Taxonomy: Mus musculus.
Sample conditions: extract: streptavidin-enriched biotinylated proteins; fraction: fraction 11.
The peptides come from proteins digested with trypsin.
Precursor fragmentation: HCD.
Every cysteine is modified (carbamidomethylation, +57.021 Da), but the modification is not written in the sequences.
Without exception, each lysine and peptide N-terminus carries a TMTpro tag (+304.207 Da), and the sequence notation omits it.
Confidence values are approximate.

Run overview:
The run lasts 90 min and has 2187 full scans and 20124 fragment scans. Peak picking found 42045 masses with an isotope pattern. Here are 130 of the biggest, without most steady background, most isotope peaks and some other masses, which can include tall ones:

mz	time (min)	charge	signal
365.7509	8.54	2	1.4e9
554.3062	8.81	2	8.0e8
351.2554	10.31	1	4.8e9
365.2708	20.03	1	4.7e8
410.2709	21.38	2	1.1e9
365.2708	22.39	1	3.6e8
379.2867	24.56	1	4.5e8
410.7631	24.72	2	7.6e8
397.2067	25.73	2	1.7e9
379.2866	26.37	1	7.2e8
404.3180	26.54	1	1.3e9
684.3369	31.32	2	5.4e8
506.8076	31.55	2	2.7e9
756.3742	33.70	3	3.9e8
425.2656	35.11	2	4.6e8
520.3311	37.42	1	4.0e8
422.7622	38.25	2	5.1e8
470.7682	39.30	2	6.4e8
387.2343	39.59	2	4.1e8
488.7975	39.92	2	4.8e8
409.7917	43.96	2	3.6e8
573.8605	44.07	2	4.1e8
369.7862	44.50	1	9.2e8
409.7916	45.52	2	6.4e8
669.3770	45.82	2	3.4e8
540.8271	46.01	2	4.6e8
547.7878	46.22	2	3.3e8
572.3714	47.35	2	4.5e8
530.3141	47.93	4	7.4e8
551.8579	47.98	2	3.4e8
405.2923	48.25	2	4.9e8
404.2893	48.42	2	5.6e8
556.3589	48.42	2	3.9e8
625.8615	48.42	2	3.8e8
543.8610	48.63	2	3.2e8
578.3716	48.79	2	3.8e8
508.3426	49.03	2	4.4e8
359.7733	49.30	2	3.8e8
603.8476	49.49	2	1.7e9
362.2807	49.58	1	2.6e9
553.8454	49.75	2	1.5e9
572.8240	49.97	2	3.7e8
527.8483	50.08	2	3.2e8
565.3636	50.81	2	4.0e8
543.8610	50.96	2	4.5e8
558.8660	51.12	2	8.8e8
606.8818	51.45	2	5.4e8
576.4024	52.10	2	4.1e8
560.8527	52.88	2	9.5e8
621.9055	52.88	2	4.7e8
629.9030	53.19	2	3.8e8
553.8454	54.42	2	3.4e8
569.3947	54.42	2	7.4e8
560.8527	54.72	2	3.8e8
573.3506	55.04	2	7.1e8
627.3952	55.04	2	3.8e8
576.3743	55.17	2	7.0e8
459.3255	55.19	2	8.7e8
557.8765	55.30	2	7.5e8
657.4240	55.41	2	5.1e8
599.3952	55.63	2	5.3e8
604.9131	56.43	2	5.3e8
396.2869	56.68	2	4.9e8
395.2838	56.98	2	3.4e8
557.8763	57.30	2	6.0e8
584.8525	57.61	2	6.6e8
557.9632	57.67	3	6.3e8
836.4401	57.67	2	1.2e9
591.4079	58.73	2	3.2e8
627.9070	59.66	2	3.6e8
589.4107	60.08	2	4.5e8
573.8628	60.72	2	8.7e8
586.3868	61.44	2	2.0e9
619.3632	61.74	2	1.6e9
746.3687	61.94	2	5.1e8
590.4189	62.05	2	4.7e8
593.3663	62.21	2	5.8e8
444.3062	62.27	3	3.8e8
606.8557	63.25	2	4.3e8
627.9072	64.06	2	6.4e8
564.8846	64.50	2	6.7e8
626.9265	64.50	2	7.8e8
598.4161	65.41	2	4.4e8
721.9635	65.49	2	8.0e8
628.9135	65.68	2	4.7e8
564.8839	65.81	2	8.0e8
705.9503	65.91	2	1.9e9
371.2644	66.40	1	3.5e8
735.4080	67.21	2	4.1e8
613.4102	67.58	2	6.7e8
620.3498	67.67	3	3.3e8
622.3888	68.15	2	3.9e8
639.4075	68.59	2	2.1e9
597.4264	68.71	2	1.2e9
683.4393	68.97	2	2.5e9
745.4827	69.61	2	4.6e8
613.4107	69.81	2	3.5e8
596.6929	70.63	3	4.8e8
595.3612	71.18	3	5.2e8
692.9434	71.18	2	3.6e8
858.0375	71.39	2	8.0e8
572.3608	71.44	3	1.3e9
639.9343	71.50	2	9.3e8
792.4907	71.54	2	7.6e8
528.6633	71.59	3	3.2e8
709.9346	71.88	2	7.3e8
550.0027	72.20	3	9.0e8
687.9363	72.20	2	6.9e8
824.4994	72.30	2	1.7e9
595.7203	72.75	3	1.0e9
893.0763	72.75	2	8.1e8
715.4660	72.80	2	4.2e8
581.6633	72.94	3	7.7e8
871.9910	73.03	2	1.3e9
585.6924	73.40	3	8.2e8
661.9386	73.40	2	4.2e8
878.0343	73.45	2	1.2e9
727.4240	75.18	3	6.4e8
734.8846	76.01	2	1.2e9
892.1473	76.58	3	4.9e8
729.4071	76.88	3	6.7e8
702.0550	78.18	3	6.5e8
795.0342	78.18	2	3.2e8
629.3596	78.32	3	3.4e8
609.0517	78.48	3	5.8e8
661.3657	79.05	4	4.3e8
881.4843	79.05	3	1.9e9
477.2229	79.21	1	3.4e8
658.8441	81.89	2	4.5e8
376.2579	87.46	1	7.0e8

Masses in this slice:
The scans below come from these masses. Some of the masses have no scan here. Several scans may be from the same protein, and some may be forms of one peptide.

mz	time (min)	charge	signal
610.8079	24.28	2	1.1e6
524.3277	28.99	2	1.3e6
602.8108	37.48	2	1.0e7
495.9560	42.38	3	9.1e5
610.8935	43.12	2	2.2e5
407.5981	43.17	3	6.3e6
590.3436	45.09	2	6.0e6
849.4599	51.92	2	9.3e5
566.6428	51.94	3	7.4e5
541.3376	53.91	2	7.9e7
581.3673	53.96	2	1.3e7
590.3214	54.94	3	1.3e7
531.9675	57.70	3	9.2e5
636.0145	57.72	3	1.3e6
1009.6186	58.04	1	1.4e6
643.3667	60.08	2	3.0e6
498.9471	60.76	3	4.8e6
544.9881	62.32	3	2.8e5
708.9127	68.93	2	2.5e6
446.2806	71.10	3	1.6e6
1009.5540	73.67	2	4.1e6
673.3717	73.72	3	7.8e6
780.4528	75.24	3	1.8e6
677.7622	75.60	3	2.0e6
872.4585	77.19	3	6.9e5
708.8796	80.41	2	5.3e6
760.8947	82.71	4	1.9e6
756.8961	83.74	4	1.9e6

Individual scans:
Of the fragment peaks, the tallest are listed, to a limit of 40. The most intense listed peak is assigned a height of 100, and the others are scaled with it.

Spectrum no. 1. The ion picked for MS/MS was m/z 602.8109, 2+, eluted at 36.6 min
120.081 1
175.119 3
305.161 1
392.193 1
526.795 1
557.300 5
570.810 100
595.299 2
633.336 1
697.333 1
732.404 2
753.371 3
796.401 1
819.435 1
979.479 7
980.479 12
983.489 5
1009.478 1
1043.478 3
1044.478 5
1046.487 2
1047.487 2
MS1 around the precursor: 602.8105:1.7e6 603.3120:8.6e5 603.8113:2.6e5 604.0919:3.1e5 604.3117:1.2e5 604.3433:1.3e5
Assignments: y1 = 175.119, y7 = 753.371, b4 = 697.333, b5 = 796.401, y2-NH3 = 305.161, y3-NH3 = 392.193, b4-CH4SO = 633.336, b5-CH4SO = 732.404, b6-CH4SO = 819.435, parent-CH4SO++ = 570.810, Imm-F = 120.081
Hits:
1) M[Oxidation]GGMVSFR 90%

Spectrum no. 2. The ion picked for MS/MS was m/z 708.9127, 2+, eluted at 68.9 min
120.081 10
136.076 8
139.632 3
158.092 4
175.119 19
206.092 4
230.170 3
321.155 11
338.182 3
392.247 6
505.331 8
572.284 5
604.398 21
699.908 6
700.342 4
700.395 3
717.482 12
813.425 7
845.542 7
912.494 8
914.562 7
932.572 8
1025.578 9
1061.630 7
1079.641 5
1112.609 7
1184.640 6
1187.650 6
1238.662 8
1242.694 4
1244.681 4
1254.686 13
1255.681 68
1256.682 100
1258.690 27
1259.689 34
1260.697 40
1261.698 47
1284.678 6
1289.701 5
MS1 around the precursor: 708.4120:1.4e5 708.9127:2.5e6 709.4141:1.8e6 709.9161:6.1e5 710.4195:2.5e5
Assignments: y1 = 175.119, y2 = 338.182, y4 = 572.284, y5 = 700.342, y6 = 813.425, y7 = 912.494, y8 = 1025.578, b1 = 392.247, b2 = 505.331, b3 = 604.398, b4 = 717.482, b5 = 845.542, b6 = 932.572, b7 = 1079.641, b8 = 1242.694, y1-NH3 = 158.092, y2-NH3 = 321.155, b6-H2O = 914.562, b7-H2O = 1061.630, parent-H2O++ = 699.908, parent-NH3++ = 700.395, Imm-F = 120.081, Imm-Y = 136.076
Hits:
1) SIVLQSFYR 99%

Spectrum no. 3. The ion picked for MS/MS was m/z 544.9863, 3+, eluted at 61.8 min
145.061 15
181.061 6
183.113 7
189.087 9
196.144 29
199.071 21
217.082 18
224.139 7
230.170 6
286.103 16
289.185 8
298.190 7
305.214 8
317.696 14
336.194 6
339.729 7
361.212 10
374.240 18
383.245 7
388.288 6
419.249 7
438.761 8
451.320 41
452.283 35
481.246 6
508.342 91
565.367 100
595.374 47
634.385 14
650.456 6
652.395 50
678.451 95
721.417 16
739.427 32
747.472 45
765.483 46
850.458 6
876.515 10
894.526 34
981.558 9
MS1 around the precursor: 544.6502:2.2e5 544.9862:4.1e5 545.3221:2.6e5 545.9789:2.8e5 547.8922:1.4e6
Assignments: y1 = 451.320, y2 = 508.342, y3 = 595.374, y3++ = 298.190, y4 = 652.395, y5 = 739.427, b1 = 452.283, b2 = 565.367, b3 = 678.451, b4 = 765.483, b5 = 894.526, b6 = 981.558, y3-H2O++ = 289.185, y4-H2O = 634.385, y4-H2O++ = 317.696, y5-H2O = 721.417, y5-H2O++ = 361.212, y6-H2O = 850.458, b4-H2O = 747.472, b5-H2O = 876.515, a3 = 650.456, int(SG) = 145.061, int(SE-CO) = 189.087, int(SE-H2O) = 199.071, int(SE) = 217.082, tag ion = 305.214
Hits:
1) FLLSESGSGK 99%

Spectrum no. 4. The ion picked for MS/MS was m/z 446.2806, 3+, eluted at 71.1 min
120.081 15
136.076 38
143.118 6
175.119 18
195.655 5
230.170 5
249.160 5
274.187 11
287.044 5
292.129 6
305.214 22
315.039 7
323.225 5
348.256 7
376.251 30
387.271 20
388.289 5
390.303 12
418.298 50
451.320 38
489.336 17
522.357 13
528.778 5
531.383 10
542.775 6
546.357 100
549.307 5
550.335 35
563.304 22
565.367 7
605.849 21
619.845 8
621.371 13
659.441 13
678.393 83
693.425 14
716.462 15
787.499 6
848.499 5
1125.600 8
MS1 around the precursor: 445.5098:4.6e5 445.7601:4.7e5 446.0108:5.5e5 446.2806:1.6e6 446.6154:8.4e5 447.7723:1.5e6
Assignments: y1 = 175.119, y2 = 274.187, y3 = 387.271, y4 = 550.335, y5 = 621.371, y6 = 678.393, y8 = 848.499, b1 = 376.251, b2 = 489.336, b3 = 546.357, b4 = 659.441, b5 = 716.462, b6 = 787.499, a1 = 348.256, int(GAY) = 292.129, Imm-Y = 136.076, tag ion = 305.214
Hits:
1) AIGIGAYLVR 50%
2) ALGIGAYLVR 50%
These differ only by I and L, which have the same mass.

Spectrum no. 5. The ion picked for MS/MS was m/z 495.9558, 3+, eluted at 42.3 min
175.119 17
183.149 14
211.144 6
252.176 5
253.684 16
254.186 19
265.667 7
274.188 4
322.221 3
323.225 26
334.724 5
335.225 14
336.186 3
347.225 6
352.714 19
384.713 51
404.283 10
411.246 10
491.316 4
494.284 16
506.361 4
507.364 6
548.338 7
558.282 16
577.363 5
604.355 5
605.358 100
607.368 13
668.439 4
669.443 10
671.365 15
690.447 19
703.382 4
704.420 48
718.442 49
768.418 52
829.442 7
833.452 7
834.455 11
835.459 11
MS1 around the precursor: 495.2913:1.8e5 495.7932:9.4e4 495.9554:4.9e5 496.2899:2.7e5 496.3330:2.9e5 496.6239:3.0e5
Assignments: y1 = 175.119, y2 = 274.188, y3 = 411.246, y4 = 558.282, y5 = 671.365, y5++ = 336.186, y6 = 768.418, y6++ = 384.713, b1 = 404.283, b2 = 491.316, b3 = 548.338, b4 = 605.358, b5 = 718.442, y4-CH4SO = 494.284, y5-CH4SO = 607.368, y6-CH4SO = 704.420, y6-CH4SO++ = 352.714, a4 = 577.363, a5 = 690.447, int(LP-CO) = 183.149, int(LP) = 211.144
Hits:
1) VSGGLPLM[Oxidation]HVR 99%

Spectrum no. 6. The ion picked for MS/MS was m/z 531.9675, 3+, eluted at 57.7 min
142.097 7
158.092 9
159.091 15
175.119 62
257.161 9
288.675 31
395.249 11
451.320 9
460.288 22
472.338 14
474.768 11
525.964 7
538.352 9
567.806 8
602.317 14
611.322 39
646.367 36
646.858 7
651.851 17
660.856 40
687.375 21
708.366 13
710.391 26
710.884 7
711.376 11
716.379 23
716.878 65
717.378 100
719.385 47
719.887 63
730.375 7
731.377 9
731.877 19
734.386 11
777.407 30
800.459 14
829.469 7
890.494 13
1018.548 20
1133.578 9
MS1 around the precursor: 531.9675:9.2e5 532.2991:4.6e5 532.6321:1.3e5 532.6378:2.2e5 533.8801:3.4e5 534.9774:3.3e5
Assignments: y1 = 175.119, y4 = 460.288, y5 = 646.367, y6 = 777.407, y7 = 890.494, y8 = 1018.548, y9 = 1133.578, b2++ = 288.675, b5++ = 474.768, b6++ = 567.806, b7++ = 611.322, b8++ = 660.856, b9++ = 710.391, y1-NH3 = 158.092, y2-NH3 = 257.161, b3-NH3 = 687.375, b4-NH3 = 800.459, b7-H2O++ = 602.317, b8-H2O++ = 651.851, parent-H2O+++ = 525.964, Imm-W = 159.091
Hits:
1) RDQLMWSVVR 99%

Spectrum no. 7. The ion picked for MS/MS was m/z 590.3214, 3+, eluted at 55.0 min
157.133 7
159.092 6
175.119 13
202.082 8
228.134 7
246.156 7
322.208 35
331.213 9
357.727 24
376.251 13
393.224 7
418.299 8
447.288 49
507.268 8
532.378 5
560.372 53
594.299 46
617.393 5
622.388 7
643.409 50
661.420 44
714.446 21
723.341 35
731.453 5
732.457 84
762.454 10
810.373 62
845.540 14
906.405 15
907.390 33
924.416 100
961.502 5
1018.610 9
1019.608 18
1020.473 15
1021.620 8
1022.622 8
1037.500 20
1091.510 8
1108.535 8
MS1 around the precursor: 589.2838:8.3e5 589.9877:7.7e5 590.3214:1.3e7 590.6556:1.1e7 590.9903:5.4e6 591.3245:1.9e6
Assignments: y1 = 175.119, y2 = 246.156, y3 = 393.224, y4 = 507.268, y5 = 594.299, y6 = 723.341, y7 = 810.373, y8 = 924.416, y9 = 1037.500, y10 = 1108.535, b1 = 376.251, b2 = 447.288, b3 = 560.372, b4 = 661.420, b5 = 732.457, b6 = 845.540, y8-H2O = 906.405, y8-NH3 = 907.390, y9-NH3 = 1020.473, y10-NH3 = 1091.510, b4-H2O = 643.409, b5-H2O = 714.446, a3 = 532.378, int(NS) = 202.082, int(LN) = 228.134
Hits:
1) AAITALNSESNFAR 99%

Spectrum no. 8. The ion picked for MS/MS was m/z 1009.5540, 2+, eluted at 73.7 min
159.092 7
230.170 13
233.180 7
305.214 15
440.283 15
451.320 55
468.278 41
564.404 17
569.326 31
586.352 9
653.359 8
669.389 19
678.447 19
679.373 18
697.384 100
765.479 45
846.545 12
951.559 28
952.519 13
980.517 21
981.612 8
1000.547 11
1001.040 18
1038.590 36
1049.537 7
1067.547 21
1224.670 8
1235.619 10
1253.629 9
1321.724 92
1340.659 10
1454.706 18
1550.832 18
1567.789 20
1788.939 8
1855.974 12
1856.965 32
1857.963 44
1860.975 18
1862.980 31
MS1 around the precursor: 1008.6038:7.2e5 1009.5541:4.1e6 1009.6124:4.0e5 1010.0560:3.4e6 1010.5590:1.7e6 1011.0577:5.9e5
Assignments: y1 = 451.320, y2 = 564.404, y3 = 678.447, y4 = 765.479, y5 = 951.559, y6 = 1038.590, y7 = 1224.670, y8 = 1321.724, y10 = 1550.832, b1 = 468.278, b2 = 569.326, b3 = 697.384, b5 = 980.517, b6 = 1067.547, b7 = 1253.629, b8 = 1340.659, b9 = 1454.706, b10 = 1567.789, b3-H2O = 679.373, b6-H2O = 1049.537, b7-H2O = 1235.619, a1 = 440.283, a3 = 669.389, a5 = 952.519, parent-H2O++ = 1000.547, parent-NH3++ = 1001.040, Imm-W = 159.092, tag ion = 305.214
Hits:
1) YTQPWSWSNIK 99%

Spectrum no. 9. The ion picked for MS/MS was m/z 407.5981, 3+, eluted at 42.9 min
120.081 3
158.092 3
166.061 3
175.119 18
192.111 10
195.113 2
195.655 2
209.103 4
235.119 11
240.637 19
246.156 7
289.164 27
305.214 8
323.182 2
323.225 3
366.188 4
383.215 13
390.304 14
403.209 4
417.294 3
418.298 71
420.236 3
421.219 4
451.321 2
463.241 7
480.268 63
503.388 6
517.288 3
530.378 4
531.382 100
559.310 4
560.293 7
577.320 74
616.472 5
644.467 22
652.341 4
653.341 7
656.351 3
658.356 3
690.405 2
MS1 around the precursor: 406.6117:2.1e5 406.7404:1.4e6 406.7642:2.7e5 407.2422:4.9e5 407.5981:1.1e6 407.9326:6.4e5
Assignments: y1 = 175.119, y2 = 246.156, y3 = 383.215, y3++ = 192.111, y4 = 480.268, y4++ = 240.637, y5 = 577.320, y5++ = 289.164, y6 = 690.405, b1 = 418.298, b2 = 531.382, b3 = 644.467, y1-NH3 = 158.092, y3-NH3 = 366.188, y4-NH3 = 463.241, y5-NH3 = 560.293, a1 = 390.304, a2 = 503.388, a3 = 616.472, int(PP) = 195.113, int(HA) = 209.103, int(PH) = 235.119, int(PPHA) = 403.209, tag ion = 305.214
Hits:
1) ILIPPHAR 99%

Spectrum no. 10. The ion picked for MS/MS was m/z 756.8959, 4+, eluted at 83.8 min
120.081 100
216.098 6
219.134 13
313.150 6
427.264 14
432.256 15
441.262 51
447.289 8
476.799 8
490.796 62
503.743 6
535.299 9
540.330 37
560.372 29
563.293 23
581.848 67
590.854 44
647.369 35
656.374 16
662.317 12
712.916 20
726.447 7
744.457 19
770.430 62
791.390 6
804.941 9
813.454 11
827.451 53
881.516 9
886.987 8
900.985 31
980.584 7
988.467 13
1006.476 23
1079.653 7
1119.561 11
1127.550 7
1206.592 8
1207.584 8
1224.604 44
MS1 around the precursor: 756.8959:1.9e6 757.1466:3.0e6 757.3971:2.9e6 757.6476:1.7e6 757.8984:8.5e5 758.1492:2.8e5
Assignments: y2 = 219.134, y6 = 662.317, y10 = 1127.550, y11 = 1224.604, b2 = 447.289, b3 = 560.372, b5 = 744.457, b6 = 881.516, b6++ = 441.262, b7 = 980.584, b7++ = 490.796, b8 = 1079.653, b8++ = 540.330, b9++ = 590.854, b10++ = 656.374, b11++ = 712.916, b12++ = 770.430, b13++ = 827.451, b14++ = 900.985, y11-H2O = 1206.592, y11-NH3 = 1207.584, b5-H2O = 726.447, b6-H2O++ = 432.256, b9-H2O++ = 581.848, b10-H2O++ = 647.369, int(TN) = 216.098, int(PTN) = 313.150, int(PTNLH) = 563.293, Imm-F = 120.081
Hits:
1) AALPSHVVTMLDNFPTNLHPMSQLS 99%

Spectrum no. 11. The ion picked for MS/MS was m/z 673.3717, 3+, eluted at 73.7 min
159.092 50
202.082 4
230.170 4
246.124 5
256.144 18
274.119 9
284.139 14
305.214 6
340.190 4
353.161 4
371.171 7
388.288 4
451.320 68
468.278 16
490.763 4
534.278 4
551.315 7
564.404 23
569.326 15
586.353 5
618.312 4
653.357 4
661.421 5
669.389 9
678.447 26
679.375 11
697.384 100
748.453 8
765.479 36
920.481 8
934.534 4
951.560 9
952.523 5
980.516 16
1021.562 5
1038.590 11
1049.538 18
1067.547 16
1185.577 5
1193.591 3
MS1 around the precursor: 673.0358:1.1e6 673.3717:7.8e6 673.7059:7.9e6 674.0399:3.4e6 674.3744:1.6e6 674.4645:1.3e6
The same neutral mass as scan 8, at another charge and at about the same time. Recurring here: scan 8's b5, b6, y1, y2, y3, y4, y5 and y6.
Assignments: y1 = 451.320, y2 = 564.404, y3 = 678.447, y4 = 765.479, y5 = 951.560, y6 = 1038.590, b1 = 468.278, b2 = 569.326, b3 = 697.384, b5 = 980.516, b6 = 1067.547, y3-NH3 = 661.421, y4-NH3 = 748.453, y5-NH3 = 934.534, y6-NH3 = 1021.562, b2-H2O = 551.315, b3-H2O = 679.375, b6-H2O = 1049.538, a3 = 669.389, a5 = 952.523, int(SN) = 202.082, int(WS-CO) = 246.124, int(PW-CO) = 256.144, int(WS) = 274.119, int(PW) = 284.139, int(PWS-H2O) = 353.161, int(PWS) = 371.171, Imm-W = 159.092, tag ion = 305.214
Hits:
1) YTQPWSWSNIK 99%

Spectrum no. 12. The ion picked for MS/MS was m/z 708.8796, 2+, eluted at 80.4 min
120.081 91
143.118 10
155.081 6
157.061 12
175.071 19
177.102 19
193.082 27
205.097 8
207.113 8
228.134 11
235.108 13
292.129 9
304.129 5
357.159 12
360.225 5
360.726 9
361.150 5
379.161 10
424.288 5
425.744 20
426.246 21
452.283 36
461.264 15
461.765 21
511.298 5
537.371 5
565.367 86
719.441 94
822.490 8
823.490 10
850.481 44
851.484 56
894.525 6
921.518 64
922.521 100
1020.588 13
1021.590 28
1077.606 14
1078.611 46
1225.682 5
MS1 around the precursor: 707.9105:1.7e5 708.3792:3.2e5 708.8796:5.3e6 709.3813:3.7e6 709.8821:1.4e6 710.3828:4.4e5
Assignments: y2 = 193.082, b1 = 452.283, b2 = 565.367, b4 = 719.441, b5 = 850.481, b6 = 921.518, b7 = 1020.588, b8 = 1077.606, y2-H2O = 175.071, y4-H2O = 379.161, a1 = 424.288, a2 = 537.371, a5 = 822.490, int(PG) = 155.081, int(GF-CO) = 177.102, int(GF) = 205.097, int(FS-CO) = 207.113, int(AVG) = 228.134, int(FS) = 235.108, int(GFS) = 292.129, int(PGMA) = 357.159, Imm-F = 120.081
Hits:
1) FLPGMAVGFSS 99%

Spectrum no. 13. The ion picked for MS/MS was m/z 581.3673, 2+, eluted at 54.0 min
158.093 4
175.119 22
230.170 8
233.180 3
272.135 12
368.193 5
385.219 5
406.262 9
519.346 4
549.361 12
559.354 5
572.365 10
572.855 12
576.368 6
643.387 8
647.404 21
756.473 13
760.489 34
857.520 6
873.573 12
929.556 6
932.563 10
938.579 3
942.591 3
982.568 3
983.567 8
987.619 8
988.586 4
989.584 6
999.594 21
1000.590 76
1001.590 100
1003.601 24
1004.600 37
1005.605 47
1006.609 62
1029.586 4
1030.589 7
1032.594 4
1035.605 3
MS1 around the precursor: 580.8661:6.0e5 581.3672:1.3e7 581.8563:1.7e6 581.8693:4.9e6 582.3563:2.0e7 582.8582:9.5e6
Assignments: y1 = 175.119, y6 = 643.387, y7 = 756.473, b1 = 406.262, b2 = 519.346, b3 = 576.368, b4 = 647.404, b5 = 760.489, b6 = 873.573, b7 = 987.619, y1-NH3 = 158.093, y2-NH3 = 272.135, y3-NH3 = 385.219, parent-H2O++ = 572.365, parent-NH3++ = 572.855
Hits:
1) TLGAILNR 99%

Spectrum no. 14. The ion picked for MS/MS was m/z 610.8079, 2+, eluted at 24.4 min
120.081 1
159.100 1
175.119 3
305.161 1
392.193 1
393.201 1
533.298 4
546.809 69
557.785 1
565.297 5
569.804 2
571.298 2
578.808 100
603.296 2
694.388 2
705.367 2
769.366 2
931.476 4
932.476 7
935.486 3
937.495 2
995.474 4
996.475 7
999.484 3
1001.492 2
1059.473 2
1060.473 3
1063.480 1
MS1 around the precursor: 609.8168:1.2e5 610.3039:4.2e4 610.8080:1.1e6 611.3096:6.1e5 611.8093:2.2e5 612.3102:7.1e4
Assignments: y1 = 175.119, y7 = 769.366, y2-NH3 = 305.161, y3-NH3 = 392.193, y7-CH4SO = 705.367, parent-CH4SO++ = 578.808, Imm-F = 120.081
Hits:
1) M[Oxidation]GGM[Oxidation]VSFR 90%

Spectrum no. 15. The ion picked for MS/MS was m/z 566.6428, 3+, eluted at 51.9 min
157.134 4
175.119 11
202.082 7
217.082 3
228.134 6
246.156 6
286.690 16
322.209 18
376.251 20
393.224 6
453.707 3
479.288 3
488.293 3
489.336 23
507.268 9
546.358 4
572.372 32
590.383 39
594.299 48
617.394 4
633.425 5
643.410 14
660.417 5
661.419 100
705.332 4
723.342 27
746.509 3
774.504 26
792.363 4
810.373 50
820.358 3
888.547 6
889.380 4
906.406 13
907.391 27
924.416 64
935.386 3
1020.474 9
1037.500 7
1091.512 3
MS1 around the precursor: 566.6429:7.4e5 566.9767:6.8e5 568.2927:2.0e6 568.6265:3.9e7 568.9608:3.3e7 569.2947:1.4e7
Against scan 7, this peptide measures about 71.04 Da lighter. Recurring here: scan 7's y2, y3, y4, y5, y6, y7, y8 and y9. Moved by the same mass: that scan's b3 to 489.336 (b2 here), b4 to 590.383 (b3 here), b5 to 661.419 (b4 here), b6 to 774.504 (b5 here).
Assignments: y1 = 175.119, y2 = 246.156, y3 = 393.224, y4 = 507.268, y5 = 594.299, y6 = 723.342, y7 = 810.373, y8 = 924.416, y9 = 1037.500, b1 = 376.251, b2 = 489.336, b3 = 590.383, b4 = 661.419, b5 = 774.504, b6 = 888.547, y6-H2O = 705.332, y7-H2O = 792.363, y8-H2O = 906.406, y8-NH3 = 907.391, y8-H2O++ = 453.707, y9-NH3 = 1020.474, y10-NH3 = 1091.512, b3-H2O = 572.372, b4-H2O = 643.410, a4 = 633.425, a5 = 746.509, int(NS) = 202.082, int(SE) = 217.082, int(LN) = 228.134
Hits:
1) AITALNSESNFAR 99%

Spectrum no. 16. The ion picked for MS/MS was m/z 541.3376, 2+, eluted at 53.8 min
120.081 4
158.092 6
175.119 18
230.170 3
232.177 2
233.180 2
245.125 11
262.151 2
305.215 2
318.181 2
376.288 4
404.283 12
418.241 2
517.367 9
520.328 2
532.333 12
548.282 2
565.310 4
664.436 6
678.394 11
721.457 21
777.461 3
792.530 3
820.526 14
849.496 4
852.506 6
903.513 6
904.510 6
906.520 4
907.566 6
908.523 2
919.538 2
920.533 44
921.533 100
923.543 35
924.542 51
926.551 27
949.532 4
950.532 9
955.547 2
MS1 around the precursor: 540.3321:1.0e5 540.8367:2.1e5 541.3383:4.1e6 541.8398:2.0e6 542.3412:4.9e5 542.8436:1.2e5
Assignments: y1 = 175.119, y2 = 262.151, y4 = 418.241, y5 = 565.310, y6 = 678.394, b1 = 404.283, b2 = 517.367, b3 = 664.436, b4 = 721.457, b5 = 820.526, b6 = 907.566, y1-NH3 = 158.092, y2-NH3 = 245.125, y5-NH3 = 548.282, a1 = 376.288, a5 = 792.530, parent-H2O++ = 532.333, int(LFG) = 318.181, Imm-F = 120.081, tag ion = 305.215
Hits:
1) VLFGVSR 99%

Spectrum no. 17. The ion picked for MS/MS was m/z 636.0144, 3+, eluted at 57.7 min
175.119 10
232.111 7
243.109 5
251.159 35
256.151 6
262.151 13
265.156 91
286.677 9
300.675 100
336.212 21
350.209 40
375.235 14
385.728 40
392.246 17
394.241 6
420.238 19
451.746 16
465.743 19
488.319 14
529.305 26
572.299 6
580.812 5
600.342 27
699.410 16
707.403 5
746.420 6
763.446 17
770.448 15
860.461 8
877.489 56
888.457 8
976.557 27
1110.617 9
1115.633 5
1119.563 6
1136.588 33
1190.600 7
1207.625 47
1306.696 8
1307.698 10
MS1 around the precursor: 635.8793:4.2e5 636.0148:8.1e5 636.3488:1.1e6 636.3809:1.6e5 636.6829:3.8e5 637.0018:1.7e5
Assignments: y1 = 175.119, y2 = 262.151, y3 = 375.235, y4 = 488.319, y6 = 763.446, y7 = 877.489, y8 = 976.557, y9 = 1136.588, y10 = 1207.625, y11 = 1306.696, b1 = 392.246, b2 = 529.305, b2++ = 265.156, b3 = 600.342, b3++ = 300.675, b4 = 699.410, b4++ = 350.209, b5 = 770.448, b5++ = 385.728, b6++ = 465.743, b8++ = 572.299, y6-NH3 = 746.420, y7-NH3 = 860.461, y9-NH3 = 1119.563, y10-NH3 = 1190.600, b2-H2O++ = 256.151, int(NQ) = 243.109, y11 isotope = 1307.698
Hits:
1) SHAVACVNQFIISR 99%

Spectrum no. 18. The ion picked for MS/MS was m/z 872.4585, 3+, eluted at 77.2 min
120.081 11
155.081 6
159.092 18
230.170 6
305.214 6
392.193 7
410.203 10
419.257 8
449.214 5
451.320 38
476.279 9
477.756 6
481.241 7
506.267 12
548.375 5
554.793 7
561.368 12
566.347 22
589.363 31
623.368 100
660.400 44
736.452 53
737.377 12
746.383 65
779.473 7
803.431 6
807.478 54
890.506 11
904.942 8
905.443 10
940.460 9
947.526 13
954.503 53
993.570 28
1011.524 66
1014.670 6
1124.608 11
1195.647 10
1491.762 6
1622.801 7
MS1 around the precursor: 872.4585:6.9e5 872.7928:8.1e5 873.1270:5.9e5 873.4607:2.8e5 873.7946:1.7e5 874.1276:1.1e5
Assignments: y1 = 451.320, y2 = 566.347, y3 = 623.368, y4 = 736.452, y6 = 993.570, y7 = 1124.608, y8 = 1195.647, b1 = 419.257, b2 = 476.279, b3 = 589.363, b4 = 660.400, b6 = 954.503, b7 = 1011.524, b12 = 1491.762, b13 = 1622.801, b6-CH4SO = 890.506, b7-CH4SO = 947.526, a3 = 561.368, int(GP) = 155.081, int(PPSQ) = 410.203, int(PPSQA) = 481.241, Imm-F = 120.081, Imm-W = 159.092, tag ion = 305.214
Hits:
1) NGIAFM[Oxidation]GPPSQAMWALGDK 99%

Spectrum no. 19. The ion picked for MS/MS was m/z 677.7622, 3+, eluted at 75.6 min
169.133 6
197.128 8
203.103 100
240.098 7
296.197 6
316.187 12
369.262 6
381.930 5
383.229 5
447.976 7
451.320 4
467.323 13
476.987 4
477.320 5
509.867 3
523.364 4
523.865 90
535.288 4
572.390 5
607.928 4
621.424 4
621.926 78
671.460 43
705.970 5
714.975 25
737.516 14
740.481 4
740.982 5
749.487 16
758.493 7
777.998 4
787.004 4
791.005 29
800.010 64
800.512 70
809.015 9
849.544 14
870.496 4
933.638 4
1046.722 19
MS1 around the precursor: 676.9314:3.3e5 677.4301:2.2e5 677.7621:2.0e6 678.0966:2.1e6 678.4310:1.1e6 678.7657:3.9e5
Assignments: y2 = 203.103, y3 = 316.187, b1 = 737.516, b1++ = 369.262, b3 = 933.638, b3++ = 467.323, b4 = 1046.722, b4++ = 523.865, b5++ = 572.390, b6++ = 621.926, b7++ = 671.460, b8++ = 714.975, b9++ = 758.493, b10++ = 809.015, y9-H2O = 870.496, b8-H2O++ = 705.970, b9-H2O++ = 749.487, b10-H2O++ = 800.010, b11-H2O++ = 849.544, int(PV-CO) = 169.133, int(PV) = 197.128, int(PVV) = 296.197, int(PVVS) = 383.229, b10-H2O++ isotope = 800.512
Hits:
1) KPVIPVVSSTVLPS 99%

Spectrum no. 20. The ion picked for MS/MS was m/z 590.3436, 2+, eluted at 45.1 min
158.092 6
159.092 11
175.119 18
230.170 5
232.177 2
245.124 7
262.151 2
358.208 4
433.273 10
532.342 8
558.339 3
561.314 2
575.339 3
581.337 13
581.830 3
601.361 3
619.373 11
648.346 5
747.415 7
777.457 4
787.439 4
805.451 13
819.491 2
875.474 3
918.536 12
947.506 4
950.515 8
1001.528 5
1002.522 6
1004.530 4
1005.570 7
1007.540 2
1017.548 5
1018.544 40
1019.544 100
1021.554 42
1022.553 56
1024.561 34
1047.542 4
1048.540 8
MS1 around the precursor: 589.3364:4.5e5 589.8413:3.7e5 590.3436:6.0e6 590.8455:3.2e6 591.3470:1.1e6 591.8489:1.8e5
Assignments: y1 = 175.119, y2 = 262.151, y4 = 561.314, y5 = 648.346, y6 = 747.415, b1 = 433.273, b2 = 532.342, b3 = 619.373, b4 = 805.451, b5 = 918.536, b6 = 1005.570, y1-NH3 = 158.092, y2-NH3 = 245.124, y3-NH3 = 358.208, b3-H2O = 601.361, b4-H2O = 787.439, a4 = 777.457, parent-H2O++ = 581.337, parent-NH3++ = 581.830, Imm-W = 159.092
Hits:
1) QVSWLSR 99%

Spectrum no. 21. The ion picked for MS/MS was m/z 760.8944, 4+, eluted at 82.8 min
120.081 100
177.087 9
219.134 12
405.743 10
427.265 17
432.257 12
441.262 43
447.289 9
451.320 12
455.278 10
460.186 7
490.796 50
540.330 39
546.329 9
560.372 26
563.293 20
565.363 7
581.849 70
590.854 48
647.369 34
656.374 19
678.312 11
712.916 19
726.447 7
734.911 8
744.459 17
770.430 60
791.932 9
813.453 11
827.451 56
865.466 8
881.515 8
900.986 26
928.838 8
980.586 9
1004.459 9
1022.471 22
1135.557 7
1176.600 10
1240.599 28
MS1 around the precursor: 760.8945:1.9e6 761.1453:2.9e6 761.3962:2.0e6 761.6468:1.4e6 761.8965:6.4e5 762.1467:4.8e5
Compared with scan 10, this peptide measures about 15.99 Da heavier. Recurring here: that scan's b8++, b9++, b10++, b11++, b12++, b13++, b14++ and y2. Shifted by that mass: that scan's y6 to 678.312, y11 to 1240.599.
Assignments: y2 = 219.134, y6 = 678.312, y11 = 1240.599, b2 = 447.289, b3 = 560.372, b5 = 744.459, b6 = 881.515, b6++ = 441.262, b7 = 980.586, b7++ = 490.796, b8++ = 540.330, b9++ = 590.854, b10++ = 656.374, b11++ = 712.916, b12++ = 770.430, b13++ = 827.451, b14++ = 900.986, y11-CH4SO = 1176.600, y18-NH3++ = 1022.471, b5-H2O = 726.447, b6-H2O++ = 432.257, b9-H2O++ = 581.849, b10-H2O++ = 647.369, int(PM[Oxidation]SQ) = 460.186, int(PTNLH) = 563.293, Imm-F = 120.081
Hits:
1) AALPSHVVTMLDNFPTNLHPM[Oxidation]SQLS 70%
2) AALPSHVVTMLDNFPTNLHP[Oxidation]MSQLS 25%
Same sequence; the site is what is uncertain.

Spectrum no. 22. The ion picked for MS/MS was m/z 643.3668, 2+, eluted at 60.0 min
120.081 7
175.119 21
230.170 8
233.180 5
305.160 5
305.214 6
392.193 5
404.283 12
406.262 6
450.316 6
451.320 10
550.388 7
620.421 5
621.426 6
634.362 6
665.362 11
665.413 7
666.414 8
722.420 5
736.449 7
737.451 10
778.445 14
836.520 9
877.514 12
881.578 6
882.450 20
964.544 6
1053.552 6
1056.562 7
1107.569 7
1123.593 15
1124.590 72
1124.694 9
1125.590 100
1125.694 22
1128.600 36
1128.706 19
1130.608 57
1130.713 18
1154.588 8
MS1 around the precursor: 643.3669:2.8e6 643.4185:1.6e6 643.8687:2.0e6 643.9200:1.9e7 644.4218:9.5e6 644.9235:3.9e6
Assignments: y1 = 175.119, y6 = 722.420, y7 = 882.450, b1 = 404.283, b3 = 665.362, b4 = 778.445, b5 = 877.514, b6 = 964.544, y2-NH3 = 305.160, y3-NH3 = 392.193, parent-H2O++ = 634.362, Imm-F = 120.081, tag ion = 305.214
Hits:
1) VCTIVSFR 99%

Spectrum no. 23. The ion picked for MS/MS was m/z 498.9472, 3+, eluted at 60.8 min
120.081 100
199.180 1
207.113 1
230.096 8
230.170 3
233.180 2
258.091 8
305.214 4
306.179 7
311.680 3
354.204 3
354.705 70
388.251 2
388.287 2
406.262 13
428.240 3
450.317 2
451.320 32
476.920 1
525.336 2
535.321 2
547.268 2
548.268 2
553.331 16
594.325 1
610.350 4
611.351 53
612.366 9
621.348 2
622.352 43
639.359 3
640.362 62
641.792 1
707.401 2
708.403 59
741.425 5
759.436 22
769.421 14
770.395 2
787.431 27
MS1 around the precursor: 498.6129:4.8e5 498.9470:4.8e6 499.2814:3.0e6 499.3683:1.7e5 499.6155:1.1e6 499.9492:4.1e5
Assignments: y1 = 451.320, y2 = 611.351, y2++ = 306.179, y3 = 708.403, y3++ = 354.705, y4++ = 428.240, b1 = 406.262, b2 = 553.331, b3 = 640.362, b4 = 787.431, y2-NH3 = 594.325, b2-H2O = 535.321, b3-H2O = 622.352, b4-H2O = 769.421, a2 = 525.336, a3 = 612.366, a4 = 759.436, int(PC-CO) = 230.096, int(PC) = 258.091, Imm-F = 120.081, tag ion = 305.214
Hits:
1) TFSFPCK 99%

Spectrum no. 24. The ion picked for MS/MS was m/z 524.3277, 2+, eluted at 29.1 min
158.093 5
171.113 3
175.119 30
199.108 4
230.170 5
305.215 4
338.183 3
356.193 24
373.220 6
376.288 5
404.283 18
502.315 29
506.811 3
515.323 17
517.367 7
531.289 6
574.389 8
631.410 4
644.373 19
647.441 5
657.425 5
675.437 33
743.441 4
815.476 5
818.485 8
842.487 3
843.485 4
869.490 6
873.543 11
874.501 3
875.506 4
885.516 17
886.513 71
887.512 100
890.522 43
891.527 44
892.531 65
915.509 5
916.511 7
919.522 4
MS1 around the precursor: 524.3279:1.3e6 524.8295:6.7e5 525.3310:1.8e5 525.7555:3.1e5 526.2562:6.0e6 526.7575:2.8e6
Assignments: y1 = 175.119, y3 = 373.220, y5 = 531.289, y6 = 644.373, b1 = 404.283, b2 = 517.367, b3 = 574.389, b4 = 675.437, b6 = 873.543, y1-NH3 = 158.093, y3-NH3 = 356.193, b4-H2O = 657.425, a1 = 376.288, a4 = 647.441, parent-H2O++ = 515.323, tag ion = 305.215
Hits:
1) VLGTPTR 98%

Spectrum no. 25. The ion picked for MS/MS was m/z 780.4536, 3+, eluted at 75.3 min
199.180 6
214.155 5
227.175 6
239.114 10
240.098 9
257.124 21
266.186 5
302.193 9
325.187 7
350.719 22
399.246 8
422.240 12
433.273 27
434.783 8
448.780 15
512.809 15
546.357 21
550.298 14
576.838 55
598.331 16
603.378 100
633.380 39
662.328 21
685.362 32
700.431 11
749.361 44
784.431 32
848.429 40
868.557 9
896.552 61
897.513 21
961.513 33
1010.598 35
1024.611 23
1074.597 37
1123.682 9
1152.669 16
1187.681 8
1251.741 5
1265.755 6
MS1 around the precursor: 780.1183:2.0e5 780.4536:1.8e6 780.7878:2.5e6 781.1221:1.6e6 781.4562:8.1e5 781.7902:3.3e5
Assignments: y6 = 662.328, y7 = 749.361, y8 = 848.429, y9 = 961.513, y10 = 1074.597, y11 = 1187.681, b1 = 433.273, b2 = 546.357, b3 = 603.378, b4 = 700.431, b6 = 896.552, b7 = 1024.611, b8 = 1152.669, b9 = 1265.755, y6-CH4SO = 598.331, y7-CH4SO = 685.362, y8-CH4SO = 784.431, y9-CH4SO = 897.513, y10-CH4SO = 1010.598, y11-CH4SO = 1123.682, y12-CH4SO = 1251.741, a6 = 868.557, int(II-CO) = 199.180, int(II) = 227.175, int(QQ) = 257.124, int(PVQ) = 325.187, int(PPVQ) = 422.240, int(PPVQQ) = 550.298
Hits:
1) QLGPPVQQIILVSPM[Oxidation]GVSR 99%

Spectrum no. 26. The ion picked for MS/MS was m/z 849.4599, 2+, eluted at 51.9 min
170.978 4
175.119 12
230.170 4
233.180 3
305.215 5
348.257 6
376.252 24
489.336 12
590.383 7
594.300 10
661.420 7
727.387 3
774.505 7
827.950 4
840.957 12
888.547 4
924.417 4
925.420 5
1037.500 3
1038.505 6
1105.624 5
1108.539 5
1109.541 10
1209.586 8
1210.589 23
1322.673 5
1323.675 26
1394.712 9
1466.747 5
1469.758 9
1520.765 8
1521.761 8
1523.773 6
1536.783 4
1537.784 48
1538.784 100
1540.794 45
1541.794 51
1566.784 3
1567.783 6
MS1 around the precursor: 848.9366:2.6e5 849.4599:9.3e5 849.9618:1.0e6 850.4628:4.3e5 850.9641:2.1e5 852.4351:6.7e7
The same neutral mass as scan 15, at another charge and at about the same time. Shared peaks include scan 15's b3, b4, b5, b6, y1, y5, y8 and y9.
Assignments: y1 = 175.119, y5 = 594.300, y8 = 924.417, y9 = 1037.500, y10 = 1108.539, y11 = 1209.586, y12 = 1322.673, b1 = 376.252, b2 = 489.336, b3 = 590.383, b4 = 661.420, b5 = 774.505, b6 = 888.547, a1 = 348.257, tag ion = 305.215
Hits:
1) AITALNSESNFAR 99%

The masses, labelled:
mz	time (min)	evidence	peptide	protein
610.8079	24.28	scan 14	M[Oxidation]GGM[Oxidation]VSFR	Acaca
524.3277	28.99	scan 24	VLGTPTR	Gsk3b (or a close relative)
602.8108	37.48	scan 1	M[Oxidation]GGMVSFR	Acaca
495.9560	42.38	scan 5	VSGGLPLM[Oxidation]HVR	Vps13c
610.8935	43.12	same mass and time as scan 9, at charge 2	ILIPPHAR	Gsk3b
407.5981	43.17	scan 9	ILIPPHAR	Gsk3b
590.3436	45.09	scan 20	QVSWLSR	Cs
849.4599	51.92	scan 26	AITALNSESNFAR	Cs
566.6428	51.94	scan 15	AITALNSESNFAR	Cs
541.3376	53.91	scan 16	VLFGVSR	Cs
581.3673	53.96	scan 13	TLGAILNR	Hk1
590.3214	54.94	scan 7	AAITALNSESNFAR	Cs
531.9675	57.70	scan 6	RDQLMWSVVR	Vps13c
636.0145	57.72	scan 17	SHAVACVNQFIISR	Tnpo1
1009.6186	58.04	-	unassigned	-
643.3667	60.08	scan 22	VCTIVSFR	Hk1 (or a close relative)
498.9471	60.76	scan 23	TFSFPCK	Hk1 (or a close relative)
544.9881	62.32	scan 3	FLLSESGSGK	Hk1
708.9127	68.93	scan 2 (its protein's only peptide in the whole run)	SIVLQSFYR	Ppm1l (rests on one peptide)
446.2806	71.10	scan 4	AIGIGAYLVR (I or L uncertain)	Acaca (or a close relative)
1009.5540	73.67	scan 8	YTQPWSWSNIK	Vps13c
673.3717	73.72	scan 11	YTQPWSWSNIK	Vps13c
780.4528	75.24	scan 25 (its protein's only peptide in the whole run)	QLGPPVQQIILVSPM[Oxidation]GVSR	Uso1 (rests on one peptide)
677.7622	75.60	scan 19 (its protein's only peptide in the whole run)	KPVIPVVSSTVLPS	Pik3r4 (rests on one peptide)
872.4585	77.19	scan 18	NGIAFM[Oxidation]GPPSQAMWALGDK	Acaca
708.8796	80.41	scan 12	FLPGMAVGFSS	Srm
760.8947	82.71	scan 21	AALPSHVVTMLDNFPTNLHPM[Oxidation]SQLS (site uncertain)	Cs
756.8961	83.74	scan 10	AALPSHVVTMLDNFPTNLHPMSQLS	Cs

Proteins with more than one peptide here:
- Scans 1, 4, 14 and 18: 3 peptides of Acetyl-CoA carboxylase 1 (Acaca, Q5SWU9). These scans cover residues 224-242, 1232-1239 and 1823-1832 of its 2345 residues. 1 of the peptides could also come from a close relative.
- Scans 3, 13, 22 and 23: 4 peptides of Hexokinase-1 (Hk1, P17710). These scans cover residues 430-437, 445-452, 498-507 and 657-663 of its 974 residues. 2 of the peptides could also come from a close relative.
- Scans 5, 6, 8 and 11: 3 peptides of Intermembrane lipid transfer protein VPS13C (Vps13c, Q8BX70). These scans cover residues 389-399, 805-815 and 3389-3398 of its 3748 residues.
- Scans 7, 10, 15, 16, 20, 21 and 26: 5 peptides of Citrate synthase, mitochondrial (Cs, Q9CZU6). These scans cover residues 133-139, 145-183 and 422-428 of its 464 residues.
- Scans 9 and 24: 2 peptides of Glycogen synthase kinase-3 beta (Gsk3b, Q9WV60). These scans cover residues 272-278 and 376-383 of its 420 residues. 1 of the peptides could also come from a close relative.